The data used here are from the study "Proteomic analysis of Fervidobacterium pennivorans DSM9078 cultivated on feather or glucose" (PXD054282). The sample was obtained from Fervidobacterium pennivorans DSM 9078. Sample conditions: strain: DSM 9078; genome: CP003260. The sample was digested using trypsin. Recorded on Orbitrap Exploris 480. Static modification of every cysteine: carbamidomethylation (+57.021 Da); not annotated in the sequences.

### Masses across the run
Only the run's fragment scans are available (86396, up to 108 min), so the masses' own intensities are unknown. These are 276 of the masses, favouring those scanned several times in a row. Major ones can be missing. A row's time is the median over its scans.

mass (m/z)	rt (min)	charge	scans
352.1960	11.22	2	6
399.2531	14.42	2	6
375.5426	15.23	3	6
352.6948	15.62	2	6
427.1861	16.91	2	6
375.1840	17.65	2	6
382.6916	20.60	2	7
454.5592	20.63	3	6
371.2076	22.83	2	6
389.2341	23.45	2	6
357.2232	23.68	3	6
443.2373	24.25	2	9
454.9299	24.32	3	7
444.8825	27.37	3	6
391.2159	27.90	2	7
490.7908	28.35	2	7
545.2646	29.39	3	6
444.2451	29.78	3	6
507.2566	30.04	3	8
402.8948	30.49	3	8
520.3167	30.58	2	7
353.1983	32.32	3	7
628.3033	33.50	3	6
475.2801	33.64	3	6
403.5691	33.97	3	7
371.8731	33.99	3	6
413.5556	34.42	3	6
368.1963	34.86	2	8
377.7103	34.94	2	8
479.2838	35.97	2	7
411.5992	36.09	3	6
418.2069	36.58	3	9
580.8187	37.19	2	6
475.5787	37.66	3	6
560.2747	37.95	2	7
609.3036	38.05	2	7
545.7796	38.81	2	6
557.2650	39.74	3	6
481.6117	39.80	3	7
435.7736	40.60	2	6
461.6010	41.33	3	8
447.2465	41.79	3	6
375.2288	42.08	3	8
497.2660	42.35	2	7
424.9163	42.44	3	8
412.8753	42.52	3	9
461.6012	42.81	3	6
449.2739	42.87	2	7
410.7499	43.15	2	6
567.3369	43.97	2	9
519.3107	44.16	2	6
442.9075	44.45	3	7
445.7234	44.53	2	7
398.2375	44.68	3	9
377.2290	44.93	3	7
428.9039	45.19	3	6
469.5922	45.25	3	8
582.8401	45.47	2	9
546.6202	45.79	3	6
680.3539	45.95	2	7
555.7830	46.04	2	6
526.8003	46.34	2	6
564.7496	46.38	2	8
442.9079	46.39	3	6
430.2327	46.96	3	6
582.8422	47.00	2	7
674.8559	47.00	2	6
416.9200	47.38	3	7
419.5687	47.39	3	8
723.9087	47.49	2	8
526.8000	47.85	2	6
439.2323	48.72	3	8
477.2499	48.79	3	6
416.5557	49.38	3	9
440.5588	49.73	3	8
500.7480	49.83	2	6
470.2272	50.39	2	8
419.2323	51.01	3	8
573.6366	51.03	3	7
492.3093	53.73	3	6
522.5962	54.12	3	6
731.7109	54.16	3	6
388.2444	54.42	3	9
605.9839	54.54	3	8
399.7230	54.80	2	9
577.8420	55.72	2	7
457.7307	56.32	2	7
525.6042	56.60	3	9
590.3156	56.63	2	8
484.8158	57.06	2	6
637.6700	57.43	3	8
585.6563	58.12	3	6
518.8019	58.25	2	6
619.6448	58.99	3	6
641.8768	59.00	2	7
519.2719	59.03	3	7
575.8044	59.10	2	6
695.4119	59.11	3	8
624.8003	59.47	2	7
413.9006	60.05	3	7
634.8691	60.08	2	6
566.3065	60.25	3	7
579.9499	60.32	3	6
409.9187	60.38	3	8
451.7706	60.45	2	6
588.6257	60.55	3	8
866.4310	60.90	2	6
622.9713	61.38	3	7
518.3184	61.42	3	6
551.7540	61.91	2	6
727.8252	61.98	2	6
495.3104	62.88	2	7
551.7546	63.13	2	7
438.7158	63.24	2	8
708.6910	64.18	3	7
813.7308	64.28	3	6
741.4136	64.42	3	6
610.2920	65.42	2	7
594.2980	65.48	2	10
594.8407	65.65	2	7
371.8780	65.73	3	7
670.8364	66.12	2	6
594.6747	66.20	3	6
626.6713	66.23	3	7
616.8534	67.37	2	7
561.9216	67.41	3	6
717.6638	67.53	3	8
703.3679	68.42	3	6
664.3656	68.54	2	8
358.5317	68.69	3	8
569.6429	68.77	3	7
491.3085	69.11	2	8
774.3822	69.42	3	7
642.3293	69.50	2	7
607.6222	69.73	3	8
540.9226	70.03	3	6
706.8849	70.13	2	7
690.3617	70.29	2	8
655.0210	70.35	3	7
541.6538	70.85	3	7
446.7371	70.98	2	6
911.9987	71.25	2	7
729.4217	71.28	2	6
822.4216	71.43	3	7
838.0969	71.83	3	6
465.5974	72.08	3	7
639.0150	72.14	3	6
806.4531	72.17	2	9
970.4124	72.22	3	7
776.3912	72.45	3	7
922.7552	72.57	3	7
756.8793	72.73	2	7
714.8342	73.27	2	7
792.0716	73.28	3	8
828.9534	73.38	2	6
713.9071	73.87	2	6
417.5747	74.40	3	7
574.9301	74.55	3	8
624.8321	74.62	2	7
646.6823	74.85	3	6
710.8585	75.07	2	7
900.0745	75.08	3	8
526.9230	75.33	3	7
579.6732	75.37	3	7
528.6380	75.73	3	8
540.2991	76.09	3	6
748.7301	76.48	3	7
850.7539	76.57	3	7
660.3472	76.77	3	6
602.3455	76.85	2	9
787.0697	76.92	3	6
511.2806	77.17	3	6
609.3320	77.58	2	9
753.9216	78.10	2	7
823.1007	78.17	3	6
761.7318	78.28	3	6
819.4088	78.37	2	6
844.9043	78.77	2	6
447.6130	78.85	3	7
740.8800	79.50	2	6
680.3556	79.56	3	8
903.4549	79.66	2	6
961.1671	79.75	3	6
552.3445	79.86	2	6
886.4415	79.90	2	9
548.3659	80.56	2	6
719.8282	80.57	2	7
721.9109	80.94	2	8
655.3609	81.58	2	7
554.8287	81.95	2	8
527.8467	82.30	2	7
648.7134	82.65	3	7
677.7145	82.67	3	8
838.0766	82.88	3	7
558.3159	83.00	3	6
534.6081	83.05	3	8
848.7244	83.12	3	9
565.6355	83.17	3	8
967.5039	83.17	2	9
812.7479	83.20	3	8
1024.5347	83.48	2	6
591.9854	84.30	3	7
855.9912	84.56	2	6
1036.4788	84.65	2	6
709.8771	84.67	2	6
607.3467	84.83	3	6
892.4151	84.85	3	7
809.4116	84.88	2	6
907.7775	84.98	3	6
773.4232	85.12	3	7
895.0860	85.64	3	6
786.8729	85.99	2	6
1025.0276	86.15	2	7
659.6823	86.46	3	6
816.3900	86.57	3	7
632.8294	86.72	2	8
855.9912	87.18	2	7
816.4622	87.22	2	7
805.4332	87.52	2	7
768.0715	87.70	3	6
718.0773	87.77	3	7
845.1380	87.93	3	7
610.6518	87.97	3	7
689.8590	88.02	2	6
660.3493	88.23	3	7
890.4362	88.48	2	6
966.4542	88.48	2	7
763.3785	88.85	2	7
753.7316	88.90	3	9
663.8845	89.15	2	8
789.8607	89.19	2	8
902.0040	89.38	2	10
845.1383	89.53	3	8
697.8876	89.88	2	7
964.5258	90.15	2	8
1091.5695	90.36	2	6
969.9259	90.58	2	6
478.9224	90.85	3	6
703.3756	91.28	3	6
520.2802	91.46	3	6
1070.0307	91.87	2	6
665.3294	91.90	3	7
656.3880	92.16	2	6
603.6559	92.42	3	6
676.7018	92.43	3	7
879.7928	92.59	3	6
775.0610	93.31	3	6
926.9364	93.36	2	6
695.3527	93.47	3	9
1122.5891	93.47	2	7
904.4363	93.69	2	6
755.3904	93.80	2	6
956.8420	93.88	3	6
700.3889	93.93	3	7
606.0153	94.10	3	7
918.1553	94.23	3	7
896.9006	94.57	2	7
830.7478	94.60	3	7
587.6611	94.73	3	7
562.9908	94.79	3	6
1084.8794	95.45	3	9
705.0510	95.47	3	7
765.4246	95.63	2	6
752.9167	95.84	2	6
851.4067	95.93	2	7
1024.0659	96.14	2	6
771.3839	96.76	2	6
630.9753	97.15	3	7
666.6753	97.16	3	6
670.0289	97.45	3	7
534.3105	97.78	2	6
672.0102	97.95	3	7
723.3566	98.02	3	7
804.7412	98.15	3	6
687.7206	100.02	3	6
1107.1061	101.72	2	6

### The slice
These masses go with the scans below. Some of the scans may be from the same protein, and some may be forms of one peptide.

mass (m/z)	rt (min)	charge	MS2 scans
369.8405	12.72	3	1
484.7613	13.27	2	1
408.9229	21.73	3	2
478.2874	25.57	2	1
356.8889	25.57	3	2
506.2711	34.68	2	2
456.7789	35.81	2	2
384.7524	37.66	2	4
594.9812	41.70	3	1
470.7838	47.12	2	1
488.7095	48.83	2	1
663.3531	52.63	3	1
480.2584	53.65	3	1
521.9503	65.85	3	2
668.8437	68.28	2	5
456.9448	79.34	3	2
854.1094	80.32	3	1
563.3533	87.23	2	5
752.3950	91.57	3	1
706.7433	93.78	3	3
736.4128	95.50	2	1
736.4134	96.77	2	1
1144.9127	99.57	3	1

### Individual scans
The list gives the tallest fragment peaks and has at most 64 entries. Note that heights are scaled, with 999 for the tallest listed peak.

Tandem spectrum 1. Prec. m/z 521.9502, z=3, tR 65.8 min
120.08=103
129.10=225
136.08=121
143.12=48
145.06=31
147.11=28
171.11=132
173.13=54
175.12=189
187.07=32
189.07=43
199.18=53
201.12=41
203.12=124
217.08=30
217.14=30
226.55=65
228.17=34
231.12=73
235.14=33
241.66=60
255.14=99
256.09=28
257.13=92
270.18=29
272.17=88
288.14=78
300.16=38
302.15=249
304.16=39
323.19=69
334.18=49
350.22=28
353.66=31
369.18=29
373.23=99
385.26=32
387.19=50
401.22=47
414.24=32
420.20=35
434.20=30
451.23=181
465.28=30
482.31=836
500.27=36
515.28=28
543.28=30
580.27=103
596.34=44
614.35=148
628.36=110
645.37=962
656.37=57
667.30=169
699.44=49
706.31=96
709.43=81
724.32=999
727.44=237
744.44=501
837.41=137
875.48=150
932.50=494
Best match: VKTVGELIGSEFER (confidence 99%)
Peak identities: y(6) at 724.32; b(7) at 727.44; y(1) at 175.12; y(3) at 451.23; y(5) at 667.30; b(6) at 614.35; y(7) at 837.41; immonium F at 120.08; y(4) at 580.27; y(6)-H2O at 706.31; b(7)-H2O at 709.43; int(TVGE) at 387.19; a(7) at 699.44; b(6)-H2O at 596.34; y(2) at 304.16; int(GEL) at 300.16; b(2) at 228.17; y(6)-H2O^2 at 353.66; y(3)-NH3 at 434.20

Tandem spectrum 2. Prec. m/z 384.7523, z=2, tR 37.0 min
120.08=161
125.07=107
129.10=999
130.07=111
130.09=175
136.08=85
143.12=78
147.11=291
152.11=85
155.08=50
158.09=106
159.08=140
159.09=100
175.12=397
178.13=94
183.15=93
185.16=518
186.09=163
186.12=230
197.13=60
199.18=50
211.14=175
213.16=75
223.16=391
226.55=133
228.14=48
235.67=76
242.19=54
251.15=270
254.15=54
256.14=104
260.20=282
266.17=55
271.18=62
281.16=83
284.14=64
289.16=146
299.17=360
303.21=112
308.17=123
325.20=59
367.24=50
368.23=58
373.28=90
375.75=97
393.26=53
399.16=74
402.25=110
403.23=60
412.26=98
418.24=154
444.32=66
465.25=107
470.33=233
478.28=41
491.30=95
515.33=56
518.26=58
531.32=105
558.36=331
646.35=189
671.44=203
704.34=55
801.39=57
Best match: QAVPLIK (confidence 95%)
Peak identities: y(1)-H2O at 129.10; b(3) at 299.17; y(1) at 147.11; y(2) at 260.20; y(4) at 470.33; y(1)-NH3 at 130.09; precursor-H2O^2 at 375.75; b(5)-H2O at 491.30; y(3) at 373.28; b(3)-H2O at 281.16; y(4)^2 at 235.67; a(3) at 271.18; y(2)-H2O at 242.19

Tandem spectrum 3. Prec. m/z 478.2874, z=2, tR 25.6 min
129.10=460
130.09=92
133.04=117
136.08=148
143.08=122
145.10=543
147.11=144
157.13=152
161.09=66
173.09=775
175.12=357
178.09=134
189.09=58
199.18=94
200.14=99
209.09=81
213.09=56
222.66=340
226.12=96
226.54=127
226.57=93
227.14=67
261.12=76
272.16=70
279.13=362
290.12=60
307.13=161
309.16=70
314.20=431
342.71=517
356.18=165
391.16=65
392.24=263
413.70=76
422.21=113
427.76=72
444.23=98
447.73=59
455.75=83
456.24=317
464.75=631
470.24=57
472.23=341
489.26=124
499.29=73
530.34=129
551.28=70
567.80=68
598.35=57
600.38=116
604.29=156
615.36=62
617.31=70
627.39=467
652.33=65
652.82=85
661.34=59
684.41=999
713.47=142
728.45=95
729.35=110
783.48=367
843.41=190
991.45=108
Best match: TAVGPGGLKR (confidence 99%)
Peak identities: y(7) at 684.41; b(2) at 173.09; a(2) at 145.10; y(7)^2 at 342.71; y(6) at 627.39; y(6)^2 at 314.20; y(8) at 783.48; y(1) at 175.12; y(8)^2 at 392.24; y(5) at 530.34; y(9)^2 at 427.76; b(3) at 272.16

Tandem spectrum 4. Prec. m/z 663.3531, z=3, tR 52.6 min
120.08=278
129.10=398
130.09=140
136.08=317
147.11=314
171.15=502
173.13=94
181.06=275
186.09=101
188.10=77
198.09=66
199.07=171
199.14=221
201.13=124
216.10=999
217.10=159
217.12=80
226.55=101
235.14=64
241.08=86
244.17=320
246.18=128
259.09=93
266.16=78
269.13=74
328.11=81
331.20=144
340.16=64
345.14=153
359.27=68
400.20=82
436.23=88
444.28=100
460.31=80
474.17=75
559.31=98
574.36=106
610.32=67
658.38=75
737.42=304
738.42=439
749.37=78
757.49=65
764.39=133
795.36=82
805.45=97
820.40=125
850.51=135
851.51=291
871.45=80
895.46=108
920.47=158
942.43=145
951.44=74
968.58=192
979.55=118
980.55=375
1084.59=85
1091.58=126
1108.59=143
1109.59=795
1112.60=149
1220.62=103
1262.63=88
Best match: VVYVHKNEVDFVDISPK (confidence 99%)
Peak identities: a(2) at 171.15; y(1)-H2O at 129.10; y(2) at 244.17; immonium Y at 136.08; y(1) at 147.11; immonium F at 120.08; b(2) at 199.14; y(8) at 920.47; y(3) at 331.20; y(1)-NH3 at 130.09; y(13)^2 at 764.39; y(15)^2 at 895.46; y(4) at 444.28; y(5) at 559.31; y(7) at 805.45; y(11) at 1262.63; int(YVH) at 400.20; y(6) at 658.38
Apparently also in the isolation window: SQEEIYNTIVK (2+), giving b(2) at 216.10; y(2) at 246.18; b(3) at 345.14; y(3) at 359.27; y(4) at 460.31; y(5) at 574.36; y(6) at 737.42; y(7) at 850.51; y(8) at 979.55; y(9) at 1108.59

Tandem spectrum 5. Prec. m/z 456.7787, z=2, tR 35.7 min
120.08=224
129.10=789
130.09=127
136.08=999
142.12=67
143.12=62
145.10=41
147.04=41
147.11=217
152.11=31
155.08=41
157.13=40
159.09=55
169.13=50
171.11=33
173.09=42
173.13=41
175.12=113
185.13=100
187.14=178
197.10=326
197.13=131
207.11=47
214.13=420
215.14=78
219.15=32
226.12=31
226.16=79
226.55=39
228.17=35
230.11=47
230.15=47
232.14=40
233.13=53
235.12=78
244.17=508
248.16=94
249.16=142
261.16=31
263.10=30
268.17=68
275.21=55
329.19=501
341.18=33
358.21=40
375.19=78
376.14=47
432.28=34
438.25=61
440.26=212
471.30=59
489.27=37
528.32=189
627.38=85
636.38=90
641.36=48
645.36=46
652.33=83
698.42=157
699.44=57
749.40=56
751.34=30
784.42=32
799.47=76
Best match: LTAVGPGGLK (confidence 99%)
Peak identities: y(1)-H2O at 129.10; y(1) at 147.11; y(6) at 528.32; a(2) at 187.14; y(8) at 698.42; b(2)-H2O at 197.13; y(1)-NH3 at 130.09; y(7) at 627.38; b(2) at 215.14; y(9) at 799.47; b(3)-H2O at 268.17; y(5) at 471.30

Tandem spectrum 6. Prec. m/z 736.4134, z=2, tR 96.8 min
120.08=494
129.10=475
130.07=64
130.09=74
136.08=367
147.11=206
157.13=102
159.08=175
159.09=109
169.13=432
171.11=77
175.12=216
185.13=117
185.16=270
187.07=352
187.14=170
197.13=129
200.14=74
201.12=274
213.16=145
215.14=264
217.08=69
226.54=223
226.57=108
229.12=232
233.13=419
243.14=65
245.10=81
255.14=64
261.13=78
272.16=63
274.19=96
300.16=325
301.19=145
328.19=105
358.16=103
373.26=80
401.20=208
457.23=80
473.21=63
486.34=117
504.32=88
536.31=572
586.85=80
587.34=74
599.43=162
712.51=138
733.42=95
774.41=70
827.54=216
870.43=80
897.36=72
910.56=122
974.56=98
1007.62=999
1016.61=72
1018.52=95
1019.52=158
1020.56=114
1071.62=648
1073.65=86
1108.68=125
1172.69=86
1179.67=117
Best match: DALTPM(+15.99)DIILVVR (confidence 99%)
Peak identities: y(9)-CH4SO at 1007.62; y(9) at 1071.62; y(9)^2 at 536.31; b(2) at 187.07; b(3) at 300.16; y(1) at 175.12; y(7) at 827.54; b(4) at 401.20; a(2) at 159.08; y(5) at 599.43; y(6) at 712.51; y(10)-CH4SO at 1108.68; y(4) at 486.34; y(8) at 974.56; y(2) at 274.19; y(10)^2 at 586.85; y(3) at 373.26; a(3) at 272.16

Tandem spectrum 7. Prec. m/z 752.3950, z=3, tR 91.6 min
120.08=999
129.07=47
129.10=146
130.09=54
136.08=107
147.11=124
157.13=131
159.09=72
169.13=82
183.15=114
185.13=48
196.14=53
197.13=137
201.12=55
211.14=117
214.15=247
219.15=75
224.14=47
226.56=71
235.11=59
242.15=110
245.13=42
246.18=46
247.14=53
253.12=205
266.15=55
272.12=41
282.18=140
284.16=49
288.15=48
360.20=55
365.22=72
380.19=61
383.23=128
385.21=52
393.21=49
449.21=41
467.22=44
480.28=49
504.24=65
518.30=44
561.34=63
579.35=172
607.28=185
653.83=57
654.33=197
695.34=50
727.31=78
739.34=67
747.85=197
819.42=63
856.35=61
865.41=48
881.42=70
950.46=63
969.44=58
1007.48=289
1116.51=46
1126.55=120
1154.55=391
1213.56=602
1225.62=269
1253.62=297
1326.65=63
Best match: QIVSVTTSLIPFLEHDDANR (confidence 90%)
Peak identities: immonium F at 120.08; y(10) at 1213.56; a(2) at 214.15; y(10)^2 at 607.28; b(2) at 242.15; y(6) at 727.31; int(PFLEHD) at 739.34; y(11) at 1326.65; int(LEH) at 380.19; y(7) at 856.35; y(8) at 969.44; y(3) at 360.20; b(2)-H2O at 224.14; y(9) at 1116.51

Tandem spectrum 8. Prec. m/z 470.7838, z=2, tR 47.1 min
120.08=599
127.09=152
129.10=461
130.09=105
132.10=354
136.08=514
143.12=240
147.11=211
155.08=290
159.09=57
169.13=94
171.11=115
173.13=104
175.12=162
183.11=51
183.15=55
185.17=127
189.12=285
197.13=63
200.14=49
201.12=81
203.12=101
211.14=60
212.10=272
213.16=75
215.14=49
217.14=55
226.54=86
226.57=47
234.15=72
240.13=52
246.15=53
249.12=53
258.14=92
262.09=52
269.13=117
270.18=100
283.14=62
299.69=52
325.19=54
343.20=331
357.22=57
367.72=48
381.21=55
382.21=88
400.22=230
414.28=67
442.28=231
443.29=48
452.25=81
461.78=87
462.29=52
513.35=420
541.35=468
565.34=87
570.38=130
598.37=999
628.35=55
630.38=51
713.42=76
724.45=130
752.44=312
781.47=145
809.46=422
Best match: RLTAVGPGGL (confidence 99%)
Peak identities: b(6) at 598.37; b(5) at 541.35; b(9) at 809.46; a(5) at 513.35; y(1) at 132.10; y(4) at 343.20; b(8) at 752.44; y(2) at 189.12; int(GPG) at 212.10; b(4) at 442.28; y(5) at 400.22; a(9) at 781.47; a(8) at 724.45; a(6) at 570.38; int(GPGG) at 269.13; y(2)-H2O at 171.11; precursor-H2O^2 at 461.78; a(4) at 414.28; y(4)-H2O at 325.19; y(3) at 246.15; b(6)^2 at 299.69; b(8)-H2O^2 at 367.72

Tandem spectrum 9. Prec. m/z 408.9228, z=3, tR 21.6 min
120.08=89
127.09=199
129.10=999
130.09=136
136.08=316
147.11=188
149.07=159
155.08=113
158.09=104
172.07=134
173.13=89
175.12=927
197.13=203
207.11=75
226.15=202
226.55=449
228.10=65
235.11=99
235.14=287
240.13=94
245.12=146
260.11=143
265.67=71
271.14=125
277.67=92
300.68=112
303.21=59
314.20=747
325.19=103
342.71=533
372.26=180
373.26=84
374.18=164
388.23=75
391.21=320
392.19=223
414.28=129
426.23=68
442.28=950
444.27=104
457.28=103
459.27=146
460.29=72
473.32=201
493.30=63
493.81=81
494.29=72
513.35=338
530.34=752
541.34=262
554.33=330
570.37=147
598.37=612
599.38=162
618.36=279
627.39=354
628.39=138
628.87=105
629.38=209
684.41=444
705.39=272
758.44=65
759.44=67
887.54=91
Against scan 3, the neutral mass is about 269.19 Da heavier. Recurring here: that scan's y(1), y(5), y(6), y(6)^2, y(7) and y(7)^2. Shifted by that mass: that scan's b(2) to 442.28 (b(4) here), b(3) to 541.34 (b(5) here).
Best match: RLTAVGPGGLKR (confidence 99%)
Peak identities: b(4) at 442.28; y(1) at 175.12; y(5) at 530.34; y(6)^2 at 314.20; b(6) at 598.37; y(7)^2 at 342.71; y(7) at 684.41; y(6) at 627.39; a(5) at 513.35; b(5) at 541.34; y(4) at 473.32; b(2)-NH3^2 at 127.09; a(6) at 570.37; a(4) at 414.28; int(GP) at 155.08; y(1)-NH3 at 158.09; y(5)^2 at 265.67; y(2) at 303.21

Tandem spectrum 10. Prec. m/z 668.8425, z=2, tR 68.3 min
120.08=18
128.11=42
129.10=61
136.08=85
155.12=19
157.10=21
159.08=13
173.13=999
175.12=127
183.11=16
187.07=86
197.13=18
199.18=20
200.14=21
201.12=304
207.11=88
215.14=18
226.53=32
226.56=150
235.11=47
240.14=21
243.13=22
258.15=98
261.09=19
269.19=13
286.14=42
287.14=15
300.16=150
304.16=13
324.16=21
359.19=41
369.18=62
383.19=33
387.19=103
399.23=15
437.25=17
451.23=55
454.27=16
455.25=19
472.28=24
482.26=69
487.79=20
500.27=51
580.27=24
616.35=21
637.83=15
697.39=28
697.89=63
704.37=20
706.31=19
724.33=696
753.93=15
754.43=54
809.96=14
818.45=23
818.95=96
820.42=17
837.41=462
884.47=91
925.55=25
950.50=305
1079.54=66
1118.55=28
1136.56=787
Compared with scan 1, this peptide measures about 227.16 Da lighter. Recurring here: that scan's y(1), y(2), y(3), y(4), y(6) and y(7). Shifted by that mass: scan 1's b(6) to 387.19 (b(4) here), b(7) to 500.27 (b(5) here).
Best match: TVGELIGSEFER (confidence 99%)
Peak identities: a(2) at 173.13; y(10) at 1136.56; y(6) at 724.33; y(7) at 837.41; y(8) at 950.50; b(2) at 201.12; int(GEL) at 300.16; y(1) at 175.12; b(4) at 387.19; b(3) at 258.15; int(GE) at 187.07; b(5)-H2O at 482.26; y(9) at 1079.54; b(4)-H2O at 369.18; int(VG-CO) at 129.10; y(3) at 451.23; b(5) at 500.27; int(VGE) at 286.14; a(4) at 359.19; y(10)-H2O at 1118.55; a(5) at 472.28; y(4) at 580.27; int(EL) at 243.13; b(3)-H2O at 240.14; int(VG) at 157.10; y(6)-H2O at 706.31; int(EL-CO) at 215.14; immonium F at 120.08; b(2)-H2O at 183.11; int(VGEL) at 399.23; int(GE-CO) at 159.08; y(2) at 304.16

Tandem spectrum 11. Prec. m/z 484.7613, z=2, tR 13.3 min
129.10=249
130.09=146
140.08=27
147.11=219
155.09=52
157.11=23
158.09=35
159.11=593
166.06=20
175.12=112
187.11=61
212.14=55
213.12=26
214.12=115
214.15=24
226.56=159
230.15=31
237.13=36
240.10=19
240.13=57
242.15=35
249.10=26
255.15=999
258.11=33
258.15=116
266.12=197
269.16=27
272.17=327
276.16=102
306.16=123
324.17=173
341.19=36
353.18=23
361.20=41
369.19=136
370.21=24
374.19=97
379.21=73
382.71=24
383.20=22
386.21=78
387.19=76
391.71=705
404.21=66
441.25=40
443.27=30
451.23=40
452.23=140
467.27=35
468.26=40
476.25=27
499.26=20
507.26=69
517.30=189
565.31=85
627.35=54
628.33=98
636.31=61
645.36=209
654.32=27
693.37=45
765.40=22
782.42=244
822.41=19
Best match: SVHQIQEK (confidence 99%)
Peak identities: y(6)^2 at 391.71; a(2) at 159.11; y(1)-H2O at 129.10; y(6) at 782.42; y(1) at 147.11; y(5) at 645.36; int(HQ) at 266.12; y(4) at 517.30; b(3) at 324.17; y(1)-NH3 at 130.09; b(4) at 452.23; b(3)-H2O at 306.16; y(2)-H2O at 258.15; y(2) at 276.16; y(5)-NH3 at 628.33; b(5) at 565.31; y(3)-H2O at 386.21; y(3)-NH3 at 387.19; int(HQI) at 379.21; y(3) at 404.21; b(2) at 187.11; y(5)-H2O at 627.35; b(6) at 693.37; y(7)^2 at 441.25; int(VH) at 237.13; int(QI) at 242.15; int(QE) at 258.11; precursor-NH3^2 at 476.25; int(QIQ) at 370.21; y(6)-H2O^2 at 382.71; int(QI-CO) at 214.15; y(6)-NH3 at 765.40; y(6)-NH3^2 at 383.20; b(7) at 822.41

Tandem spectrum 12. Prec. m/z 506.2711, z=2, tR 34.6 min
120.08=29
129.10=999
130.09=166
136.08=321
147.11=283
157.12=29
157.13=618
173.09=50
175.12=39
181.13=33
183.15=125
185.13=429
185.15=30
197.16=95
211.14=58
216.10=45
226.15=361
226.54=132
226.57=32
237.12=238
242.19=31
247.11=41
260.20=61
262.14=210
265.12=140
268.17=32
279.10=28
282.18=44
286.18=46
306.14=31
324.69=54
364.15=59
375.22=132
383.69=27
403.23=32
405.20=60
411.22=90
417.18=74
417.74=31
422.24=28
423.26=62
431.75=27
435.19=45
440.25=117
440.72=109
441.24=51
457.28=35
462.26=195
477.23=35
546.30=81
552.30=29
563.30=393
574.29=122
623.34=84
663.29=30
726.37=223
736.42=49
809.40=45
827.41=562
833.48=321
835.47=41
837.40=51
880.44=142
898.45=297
Best match: LATYTSLDK (confidence 99%)
Peak identities: y(1)-H2O at 129.10; a(2) at 157.13; y(7) at 827.41; b(2) at 185.13; y(5) at 563.30; immonium Y at 136.08; y(8) at 898.45; y(1) at 147.11; int(TY-CO) at 237.12; y(6) at 726.37; y(2) at 262.14; y(4) at 462.26; y(1)-NH3 at 130.09; y(8)-H2O at 880.44; int(TY) at 265.12; y(3) at 375.22; y(8)-H2O^2 at 440.72; y(7)-H2O^2 at 405.20; int(AT) at 173.09; b(3) at 286.18; y(7)-H2O at 809.40; int(TY-H2O) at 247.11; b(3)-H2O at 268.17
Apparently also in the isolation window: KITNPKPIAEYIK (3+), giving b(2) at 242.19; y(2) at 260.20; y(3) at 423.26; b(4) at 457.28; y(5) at 623.34; y(6) at 736.42; y(7) at 833.48

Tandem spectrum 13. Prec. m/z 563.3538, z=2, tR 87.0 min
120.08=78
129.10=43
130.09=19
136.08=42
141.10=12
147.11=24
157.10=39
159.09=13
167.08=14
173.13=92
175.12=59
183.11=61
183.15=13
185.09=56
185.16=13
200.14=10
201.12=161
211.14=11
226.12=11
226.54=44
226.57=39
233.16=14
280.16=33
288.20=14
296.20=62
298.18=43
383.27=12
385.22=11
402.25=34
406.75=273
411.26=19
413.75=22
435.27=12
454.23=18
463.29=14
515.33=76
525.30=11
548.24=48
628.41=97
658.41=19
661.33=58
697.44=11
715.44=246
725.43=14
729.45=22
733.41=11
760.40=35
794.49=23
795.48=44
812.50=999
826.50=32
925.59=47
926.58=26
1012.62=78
Best match: ISIPSLINLR (confidence 99%)
Peak identities: y(7) at 812.50; y(7)^2 at 406.75; y(6) at 715.44; b(2) at 201.12; y(5) at 628.41; a(2) at 173.13; y(9) at 1012.62; y(4) at 515.33; b(3)-H2O at 296.20; b(2)-H2O at 183.11; y(1) at 175.12; int(PS) at 185.09; y(8) at 925.59; y(7)-NH3 at 795.48; int(SIP) at 298.18; int(PS-CO) at 157.10; y(3) at 402.25; int(SIP-H2O) at 280.16; y(7)-H2O at 794.49; b(4) at 411.26; int(PS-H2O) at 167.08; y(2) at 288.20; y(8)^2 at 463.29; int(IP-CO) at 183.15; a(4) at 383.27; y(3)-NH3 at 385.22; int(IP) at 211.14; int(PSLIN) at 525.30; y(6)-H2O at 697.44
Apparently also in the isolation window: ERFDLVTPAGLDLLK (3+), giving y(1) at 147.11; b(4) at 548.24; y(6) at 658.41; b(5) at 661.33; y(7) at 729.45; b(6) at 760.40; y(8) at 826.50

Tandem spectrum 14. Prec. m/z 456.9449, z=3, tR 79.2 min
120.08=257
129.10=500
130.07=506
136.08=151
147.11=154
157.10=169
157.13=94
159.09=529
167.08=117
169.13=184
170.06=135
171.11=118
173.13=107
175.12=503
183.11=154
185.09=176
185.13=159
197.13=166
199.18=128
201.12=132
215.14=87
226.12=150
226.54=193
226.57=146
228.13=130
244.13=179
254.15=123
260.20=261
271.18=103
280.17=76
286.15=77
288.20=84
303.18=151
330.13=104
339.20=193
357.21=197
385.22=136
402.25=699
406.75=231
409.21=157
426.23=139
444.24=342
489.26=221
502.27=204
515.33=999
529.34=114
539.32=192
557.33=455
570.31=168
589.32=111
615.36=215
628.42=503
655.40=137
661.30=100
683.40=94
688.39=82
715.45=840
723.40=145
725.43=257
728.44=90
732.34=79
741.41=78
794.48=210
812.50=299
Compared with scan 13, the neutral mass is about 243.12 Da heavier. Recurring here: that scan's y(1), y(2), y(3), y(4), y(5), y(6), y(7) and y(7)^2. Shifted by that mass: scan 13's b(2) to 444.24 (b(4) here).
Best match: DKISIPSLINLR (confidence 99%)
Peak identities: y(4) at 515.33; y(6) at 715.45; y(3) at 402.25; y(1) at 175.12; y(5) at 628.42; b(5) at 557.33; b(4) at 444.24; y(7) at 812.50; y(7)^2 at 406.75; y(7)-H2O at 794.48; b(3) at 357.21; b(3)-H2O at 339.20; b(5)-H2O at 539.32; b(2) at 244.13; int(PS) at 185.09; int(PS-CO) at 157.10; int(IS-H2O) at 183.11; b(2)-H2O at 226.12; b(7)-H2O at 723.40; b(4)-H2O at 426.23; y(3)-NH3 at 385.22; int(IS) at 201.12; int(IN) at 228.13; int(PS-H2O) at 167.08; a(5) at 529.34; int(IS-CO) at 173.13; y(2)-NH3 at 271.18; y(2) at 288.20; b(7) at 741.41

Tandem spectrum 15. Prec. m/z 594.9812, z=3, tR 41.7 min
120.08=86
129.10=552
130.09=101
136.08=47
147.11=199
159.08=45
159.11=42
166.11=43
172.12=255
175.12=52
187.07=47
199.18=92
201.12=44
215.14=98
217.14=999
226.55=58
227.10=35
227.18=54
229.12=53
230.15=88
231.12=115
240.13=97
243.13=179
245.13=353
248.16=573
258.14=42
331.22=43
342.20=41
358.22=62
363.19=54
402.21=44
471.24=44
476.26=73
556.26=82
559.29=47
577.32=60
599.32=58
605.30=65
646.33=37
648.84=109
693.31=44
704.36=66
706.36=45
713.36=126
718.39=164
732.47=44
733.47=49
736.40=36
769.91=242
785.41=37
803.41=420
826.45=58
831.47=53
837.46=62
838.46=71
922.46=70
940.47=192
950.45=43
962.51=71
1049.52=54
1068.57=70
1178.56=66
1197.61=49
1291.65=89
Best match: MLLEVEKHPETLDTK (confidence 99%)
Peak identities: a(2) at 217.14; y(2) at 248.16; y(1)-H2O at 129.10; y(7) at 803.41; b(2) at 245.13; y(13)^2 at 769.91; y(1) at 147.11; y(8) at 940.47; int(LE) at 243.13; y(12)^2 at 713.36; y(11)^2 at 648.84; y(1)-NH3 at 130.09; int(TL) at 215.14; int(EK-H2O) at 240.13; int(LL-CO) at 199.18; y(2)-H2O at 230.15; b(8)-H2O at 962.51; y(8)-H2O at 922.46; y(9) at 1068.57; y(12)-H2O^2 at 704.36; b(3) at 358.22; y(5) at 577.32; y(14)^2 at 826.45; y(3) at 363.19; int(LL) at 227.18; int(EV) at 229.12; y(10) at 1197.61; y(6) at 706.36; int(EV-CO) at 201.12; y(7)^2 at 402.21; int(LEVE) at 471.24; int(EK) at 258.14; int(LEV) at 342.20; y(7)-H2O at 785.41; int(PE) at 227.10

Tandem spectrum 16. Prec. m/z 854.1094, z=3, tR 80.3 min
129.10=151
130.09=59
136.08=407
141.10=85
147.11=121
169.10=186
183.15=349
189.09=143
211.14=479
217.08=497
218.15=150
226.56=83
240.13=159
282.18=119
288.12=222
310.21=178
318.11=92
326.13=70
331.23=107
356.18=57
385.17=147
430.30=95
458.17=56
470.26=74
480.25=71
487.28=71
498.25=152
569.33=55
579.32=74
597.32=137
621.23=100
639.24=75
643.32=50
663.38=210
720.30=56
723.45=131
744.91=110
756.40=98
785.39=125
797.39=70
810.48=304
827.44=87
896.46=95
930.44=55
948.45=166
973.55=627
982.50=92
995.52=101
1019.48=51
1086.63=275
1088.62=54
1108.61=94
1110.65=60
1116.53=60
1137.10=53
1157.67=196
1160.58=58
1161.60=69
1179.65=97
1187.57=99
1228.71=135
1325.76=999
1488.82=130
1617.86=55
Best match: SEAPLVGTGMEYPAAIYSGHVVLAK (confidence 99%)
Peak identities: y(13) at 1325.76; y(9) at 973.55; b(2) at 217.08; int(PL) at 211.14; immonium Y at 136.08; int(PL-CO) at 183.15; y(8) at 810.48; y(10) at 1086.63; b(3) at 288.12; y(13)^2 at 663.38; y(11) at 1157.67; int(AP) at 169.10; int(PLV) at 310.21; int(PAA) at 240.13; b(5) at 498.25; y(1)-H2O at 129.10; y(2) at 218.15; b(4) at 385.17; a(2) at 189.09; b(6) at 597.32; y(12) at 1228.71; y(7) at 723.45; y(14) at 1488.82; y(1) at 147.11; int(APL) at 282.18; y(14)^2 at 744.91; y(3) at 331.23; y(4) at 430.30; int(GME) at 318.11; y(19)^2 at 982.50; int(AP-CO) at 141.10; a(5) at 470.26; y(9)^2 at 487.28; b(5)-H2O at 480.25; y(1)-NH3 at 130.09; y(15) at 1617.86; a(6) at 569.33; y(22)^2 at 1137.10

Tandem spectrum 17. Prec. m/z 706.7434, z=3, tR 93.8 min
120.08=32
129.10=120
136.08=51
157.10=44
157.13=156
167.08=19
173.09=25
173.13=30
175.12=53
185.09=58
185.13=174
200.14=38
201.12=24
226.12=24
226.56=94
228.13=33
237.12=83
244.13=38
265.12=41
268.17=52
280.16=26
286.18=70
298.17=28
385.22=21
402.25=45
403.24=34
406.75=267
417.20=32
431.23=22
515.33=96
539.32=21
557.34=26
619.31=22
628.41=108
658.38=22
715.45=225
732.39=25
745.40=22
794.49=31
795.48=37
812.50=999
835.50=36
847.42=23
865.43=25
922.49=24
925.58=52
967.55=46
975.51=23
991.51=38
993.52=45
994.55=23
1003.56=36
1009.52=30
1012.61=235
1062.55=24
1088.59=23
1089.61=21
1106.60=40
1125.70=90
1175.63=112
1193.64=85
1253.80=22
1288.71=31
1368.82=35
Relative to scan 14, the neutral mass is about 749.40 Da heavier. The peaks in common include scan 14's y(1), y(3), y(4), y(5), y(6), y(7) and y(7)^2. Shifted by that mass: that scan's b(2) to 993.52 (b(9) here), b(3) to 1106.60 (b(10) here), b(4) to 1193.64 (b(11) here).
Best match: LATYTSLDKISIPSLINLR (confidence 99%)
Peak identities: y(7) at 812.50; y(7)^2 at 406.75; y(9) at 1012.61; y(6) at 715.45; b(2) at 185.13; a(2) at 157.13; b(11)-H2O at 1175.63; y(5) at 628.41; y(4) at 515.33; y(10) at 1125.70; b(11) at 1193.64; int(TY-CO) at 237.12; b(3) at 286.18; int(PS) at 185.09; y(1) at 175.12; y(8) at 925.58; b(3)-H2O at 268.17; immonium Y at 136.08; y(17)^2 at 967.55; y(3) at 402.25; b(9) at 993.52; int(PS-CO) at 157.10; int(TY) at 265.12; b(10) at 1106.60; int(IN-CO) at 200.14; int(DK) at 244.13; y(15)^2 at 835.50; y(12) at 1368.82; int(IN) at 228.13; int(TSLD) at 417.20; y(7)-H2O at 794.49; b(12)-H2O at 1288.71; int(SL-CO) at 173.13; int(SIP) at 298.17; int(SIP-H2O) at 280.16; b(8) at 865.43; b(7)-H2O at 732.39; int(AT) at 173.09; int(SL) at 201.12; b(9)-H2O at 975.51; b(8)-H2O at 847.42; y(18)-NH3^2 at 994.55; b(10)-H2O at 1088.59; b(4)-H2O at 431.23; b(6)-H2O at 619.31; y(11) at 1253.80; y(3)-NH3 at 385.22; int(PS-H2O) at 167.08

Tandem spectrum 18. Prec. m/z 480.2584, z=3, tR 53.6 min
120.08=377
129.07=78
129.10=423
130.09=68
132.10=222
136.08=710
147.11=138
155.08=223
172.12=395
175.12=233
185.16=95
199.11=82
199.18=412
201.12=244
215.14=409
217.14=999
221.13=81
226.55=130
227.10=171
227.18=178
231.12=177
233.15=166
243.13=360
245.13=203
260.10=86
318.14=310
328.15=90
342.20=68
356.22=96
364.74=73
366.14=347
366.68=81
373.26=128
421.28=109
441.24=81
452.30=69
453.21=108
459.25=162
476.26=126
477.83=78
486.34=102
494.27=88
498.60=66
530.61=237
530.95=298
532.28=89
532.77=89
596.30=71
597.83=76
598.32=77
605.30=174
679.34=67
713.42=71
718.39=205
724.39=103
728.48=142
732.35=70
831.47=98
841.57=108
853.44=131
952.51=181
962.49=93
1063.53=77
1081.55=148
Compared with scan 15, the neutral mass is about 344.17 Da lighter. Shared peaks include that scan's b(2). Shifted by that mass: scan 15's y(5) to 233.15 (y(2) here), y(7) to 459.25 (y(4) here), y(8) to 596.30 (y(5) here), y(9) to 724.39 (y(6) here), y(10) to 853.44 (y(7) here).
Best match: MLLEVEKHPETL (confidence 99%)
Peak identities: a(2) at 217.14; y(2)-H2O at 215.14; y(1) at 132.10; b(2) at 245.13; y(8) at 952.51; y(2) at 233.15; y(4) at 459.25; y(9) at 1081.55; y(7) at 853.44; y(6) at 724.39; int(LLE) at 356.22; int(PET) at 328.15; y(9)-NH3^2 at 532.77; y(9)-H2O^2 at 532.28; int(VEKH) at 494.27; y(4)-H2O at 441.24; y(9)-H2O at 1063.53; y(10)^2 at 597.83; y(5) at 596.30; int(LEV) at 342.20

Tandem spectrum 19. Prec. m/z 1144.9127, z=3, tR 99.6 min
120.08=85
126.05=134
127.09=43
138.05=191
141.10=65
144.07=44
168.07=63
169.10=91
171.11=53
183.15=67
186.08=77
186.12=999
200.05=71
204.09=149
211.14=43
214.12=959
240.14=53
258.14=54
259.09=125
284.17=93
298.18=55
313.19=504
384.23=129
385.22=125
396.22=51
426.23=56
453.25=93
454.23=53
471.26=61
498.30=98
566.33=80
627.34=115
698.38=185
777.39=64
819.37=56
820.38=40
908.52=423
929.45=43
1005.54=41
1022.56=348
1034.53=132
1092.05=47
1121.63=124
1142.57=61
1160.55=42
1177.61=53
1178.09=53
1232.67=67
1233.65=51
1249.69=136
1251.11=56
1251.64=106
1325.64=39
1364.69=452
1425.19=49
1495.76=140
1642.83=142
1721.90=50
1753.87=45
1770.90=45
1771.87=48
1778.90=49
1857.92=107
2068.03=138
Best match: NVVASLNSFFATNPLSQFMDQVNPIAELTHK (confidence 99%)
Peak identities: a(2) at 186.12; b(2) at 214.12; b(3) at 313.19; y(8) at 908.52; y(9) at 1022.56; b(7) at 698.38; y(14) at 1642.83; y(13) at 1495.76; y(18) at 2068.03; y(11) at 1249.69; y(18)^2 at 1034.53; b(4) at 384.23; y(3) at 385.22; y(10) at 1121.63; y(5) at 627.34; y(16) at 1857.92; b(12) at 1251.64; y(4) at 498.30; y(2) at 284.17; b(5)-H2O at 453.25; immonium F at 120.08; b(6)-H2O at 566.33; y(11)-NH3 at 1232.67; int(PL-CO) at 183.15; b(5) at 471.26; int(TNPL) at 426.23; y(22)^2 at 1251.11; int(PLS) at 298.18; int(VAS) at 258.14; int(VAS-H2O) at 240.14; int(VA) at 171.11; b(5)-NH3 at 454.23; y(21)^2 at 1177.61; int(NPIA) at 396.22; y(25)^2 at 1425.19; y(15) at 1770.90; y(15)-NH3 at 1753.87; int(PL) at 211.14; y(16)^2 at 929.45; y(9)-NH3 at 1005.54

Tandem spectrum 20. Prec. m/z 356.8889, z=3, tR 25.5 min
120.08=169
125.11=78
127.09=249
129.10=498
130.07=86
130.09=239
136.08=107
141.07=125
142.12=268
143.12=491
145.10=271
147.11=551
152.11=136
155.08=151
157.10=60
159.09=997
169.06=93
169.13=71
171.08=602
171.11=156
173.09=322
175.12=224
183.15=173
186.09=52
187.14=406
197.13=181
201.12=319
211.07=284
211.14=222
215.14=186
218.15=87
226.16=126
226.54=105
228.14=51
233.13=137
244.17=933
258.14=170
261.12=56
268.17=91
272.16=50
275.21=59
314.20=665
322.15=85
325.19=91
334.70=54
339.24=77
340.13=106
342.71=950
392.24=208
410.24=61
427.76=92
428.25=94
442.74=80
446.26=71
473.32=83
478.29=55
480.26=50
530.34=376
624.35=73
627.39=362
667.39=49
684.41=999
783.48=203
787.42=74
Against scan 3, the neutral mass is about 113.08 Da heavier. Shared peaks include scan 3's y(5), y(6), y(6)^2, y(7), y(7)^2, y(8), y(8)^2 and y(9)^2.
Best match: LTAVGPGGLKR (confidence 99%)
Peak identities: y(7) at 684.41; y(7)^2 at 342.71; y(6)^2 at 314.20; a(2) at 187.14; y(5) at 530.34; y(6) at 627.39; y(1) at 175.12; y(8)^2 at 392.24; y(8) at 783.48; b(2) at 215.14; b(2)-H2O at 197.13; y(9)^2 at 427.76; b(3)-H2O at 268.17; y(4) at 473.32; y(10)^2 at 478.29; int(AVG) at 228.14; int(TAV) at 272.16; y(7)-NH3 at 667.39

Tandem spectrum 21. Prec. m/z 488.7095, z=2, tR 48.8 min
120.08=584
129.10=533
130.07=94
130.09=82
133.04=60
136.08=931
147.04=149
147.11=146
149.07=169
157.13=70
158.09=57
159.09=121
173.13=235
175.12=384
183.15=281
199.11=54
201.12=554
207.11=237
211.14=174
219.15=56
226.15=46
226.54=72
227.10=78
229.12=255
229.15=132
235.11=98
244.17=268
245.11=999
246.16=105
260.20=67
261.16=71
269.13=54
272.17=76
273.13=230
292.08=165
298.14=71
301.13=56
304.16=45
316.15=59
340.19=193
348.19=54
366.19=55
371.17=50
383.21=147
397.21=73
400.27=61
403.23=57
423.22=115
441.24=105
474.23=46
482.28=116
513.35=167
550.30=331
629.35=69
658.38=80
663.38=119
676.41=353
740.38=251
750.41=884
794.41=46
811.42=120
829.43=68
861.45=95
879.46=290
Best match: not identified

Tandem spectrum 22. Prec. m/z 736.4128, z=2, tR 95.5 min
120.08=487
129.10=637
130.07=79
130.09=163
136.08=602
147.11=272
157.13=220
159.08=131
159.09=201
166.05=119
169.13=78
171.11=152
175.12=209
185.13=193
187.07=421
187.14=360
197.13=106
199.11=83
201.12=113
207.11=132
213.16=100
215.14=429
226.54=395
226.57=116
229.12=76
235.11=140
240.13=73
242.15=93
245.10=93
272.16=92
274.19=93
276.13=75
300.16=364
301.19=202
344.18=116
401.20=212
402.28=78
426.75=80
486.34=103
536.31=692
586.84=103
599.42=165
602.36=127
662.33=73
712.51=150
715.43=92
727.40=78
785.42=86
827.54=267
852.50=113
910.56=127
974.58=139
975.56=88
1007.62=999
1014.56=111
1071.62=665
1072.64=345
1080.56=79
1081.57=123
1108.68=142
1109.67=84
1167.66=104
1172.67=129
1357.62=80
Same precursor as scan 6. Recurring here: that scan's y(4), y(5), y(6), y(7), y(8), y(9), y(9)^2 and y(10)^2.
Best match: DALTPM(+15.99)DIILVVR (confidence 99%)
Peak identities: y(9)-CH4SO at 1007.62; y(9)^2 at 536.31; y(9) at 1071.62; b(2) at 187.07; b(3) at 300.16; y(7) at 827.54; b(4) at 401.20; y(1) at 175.12; y(5) at 599.42; y(6) at 712.51; y(8) at 974.58; a(2) at 159.08; y(10) at 1172.67; b(10)-H2O at 1081.57; y(4) at 486.34; y(10)^2 at 586.84; y(2) at 274.19; a(3) at 272.16; precursor-H2O^2 at 727.40

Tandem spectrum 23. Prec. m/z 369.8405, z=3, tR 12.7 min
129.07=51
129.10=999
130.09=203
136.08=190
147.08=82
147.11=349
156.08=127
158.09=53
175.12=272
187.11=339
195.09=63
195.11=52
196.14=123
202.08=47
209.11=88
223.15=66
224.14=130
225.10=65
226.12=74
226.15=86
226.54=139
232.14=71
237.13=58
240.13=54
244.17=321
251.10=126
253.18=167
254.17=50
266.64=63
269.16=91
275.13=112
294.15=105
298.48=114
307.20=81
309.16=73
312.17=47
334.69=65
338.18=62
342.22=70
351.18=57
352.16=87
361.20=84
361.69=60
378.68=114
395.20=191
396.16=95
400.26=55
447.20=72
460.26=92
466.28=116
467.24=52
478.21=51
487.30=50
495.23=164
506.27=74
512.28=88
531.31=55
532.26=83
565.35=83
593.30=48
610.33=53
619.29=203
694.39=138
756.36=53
Best match: DVHHSHYGR (confidence 99%)
Peak identities: a(2) at 187.11; y(1) at 175.12; y(5) at 619.29; y(3) at 395.20; immonium Y at 136.08; y(7)^3 at 298.48; y(6)^2 at 378.68; b(3) at 352.16; y(4) at 532.26; y(2) at 232.14; y(4)^2 at 266.64; y(6) at 756.36; y(1)-NH3 at 158.09

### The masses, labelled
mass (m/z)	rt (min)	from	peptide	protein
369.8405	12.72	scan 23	DVHHSHYGR	rpoB
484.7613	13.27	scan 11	SVHQIQEK	rpoB
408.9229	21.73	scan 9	RLTAVGPGGLKR	rpoB
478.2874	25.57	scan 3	TAVGPGGLKR	rpoB
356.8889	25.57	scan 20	LTAVGPGGLKR	rpoB
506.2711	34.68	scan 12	LATYTSLDK	rpoB
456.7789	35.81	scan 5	LTAVGPGGLK	rpoB
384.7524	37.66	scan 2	QAVPLIK	rpoB
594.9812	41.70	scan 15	MLLEVEKHPETLDTK	rpoB
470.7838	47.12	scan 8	RLTAVGPGGL	rpoB
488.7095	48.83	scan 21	unknown	-
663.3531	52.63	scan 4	VVYVHKNEVDFVDISPK	rpoB
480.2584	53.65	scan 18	MLLEVEKHPETL	rpoB
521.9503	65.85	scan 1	VKTVGELIGSEFER	rpoB
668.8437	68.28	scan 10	TVGELIGSEFER	rpoB
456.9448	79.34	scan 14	DKISIPSLINLR	rpoB
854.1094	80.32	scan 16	SEAPLVGTGMEYPAAIYSGHVVLAK	rpoB
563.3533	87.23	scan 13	ISIPSLINLR	rpoB
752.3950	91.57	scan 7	QIVSVTTSLIPFLEHDDANR	rpoB
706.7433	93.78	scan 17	LATYTSLDKISIPSLINLR	rpoB
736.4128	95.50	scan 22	DALTPM(+15.99)DIILVVR	rpoB
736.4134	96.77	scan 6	DALTPM(+15.99)DIILVVR	rpoB
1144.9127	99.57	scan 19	NVVASLNSFFATNPLSQFMDQVNPIAELTHK	rpoB

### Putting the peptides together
- Scans 1, 2, 3, 4, 5, 6, 7, 8, 9, 10, 11, 12, 13, 14, 15, 16, 17, 18, 19, 20, 22 and 23: 21 peptides of DNA-directed RNA polymerase subunit beta (rpoB, H9UF09). These scans cover residues 379-406, 414-427, 432-489, 491-502, 511-519, 604-640 and 650-681 of its 1182 residues.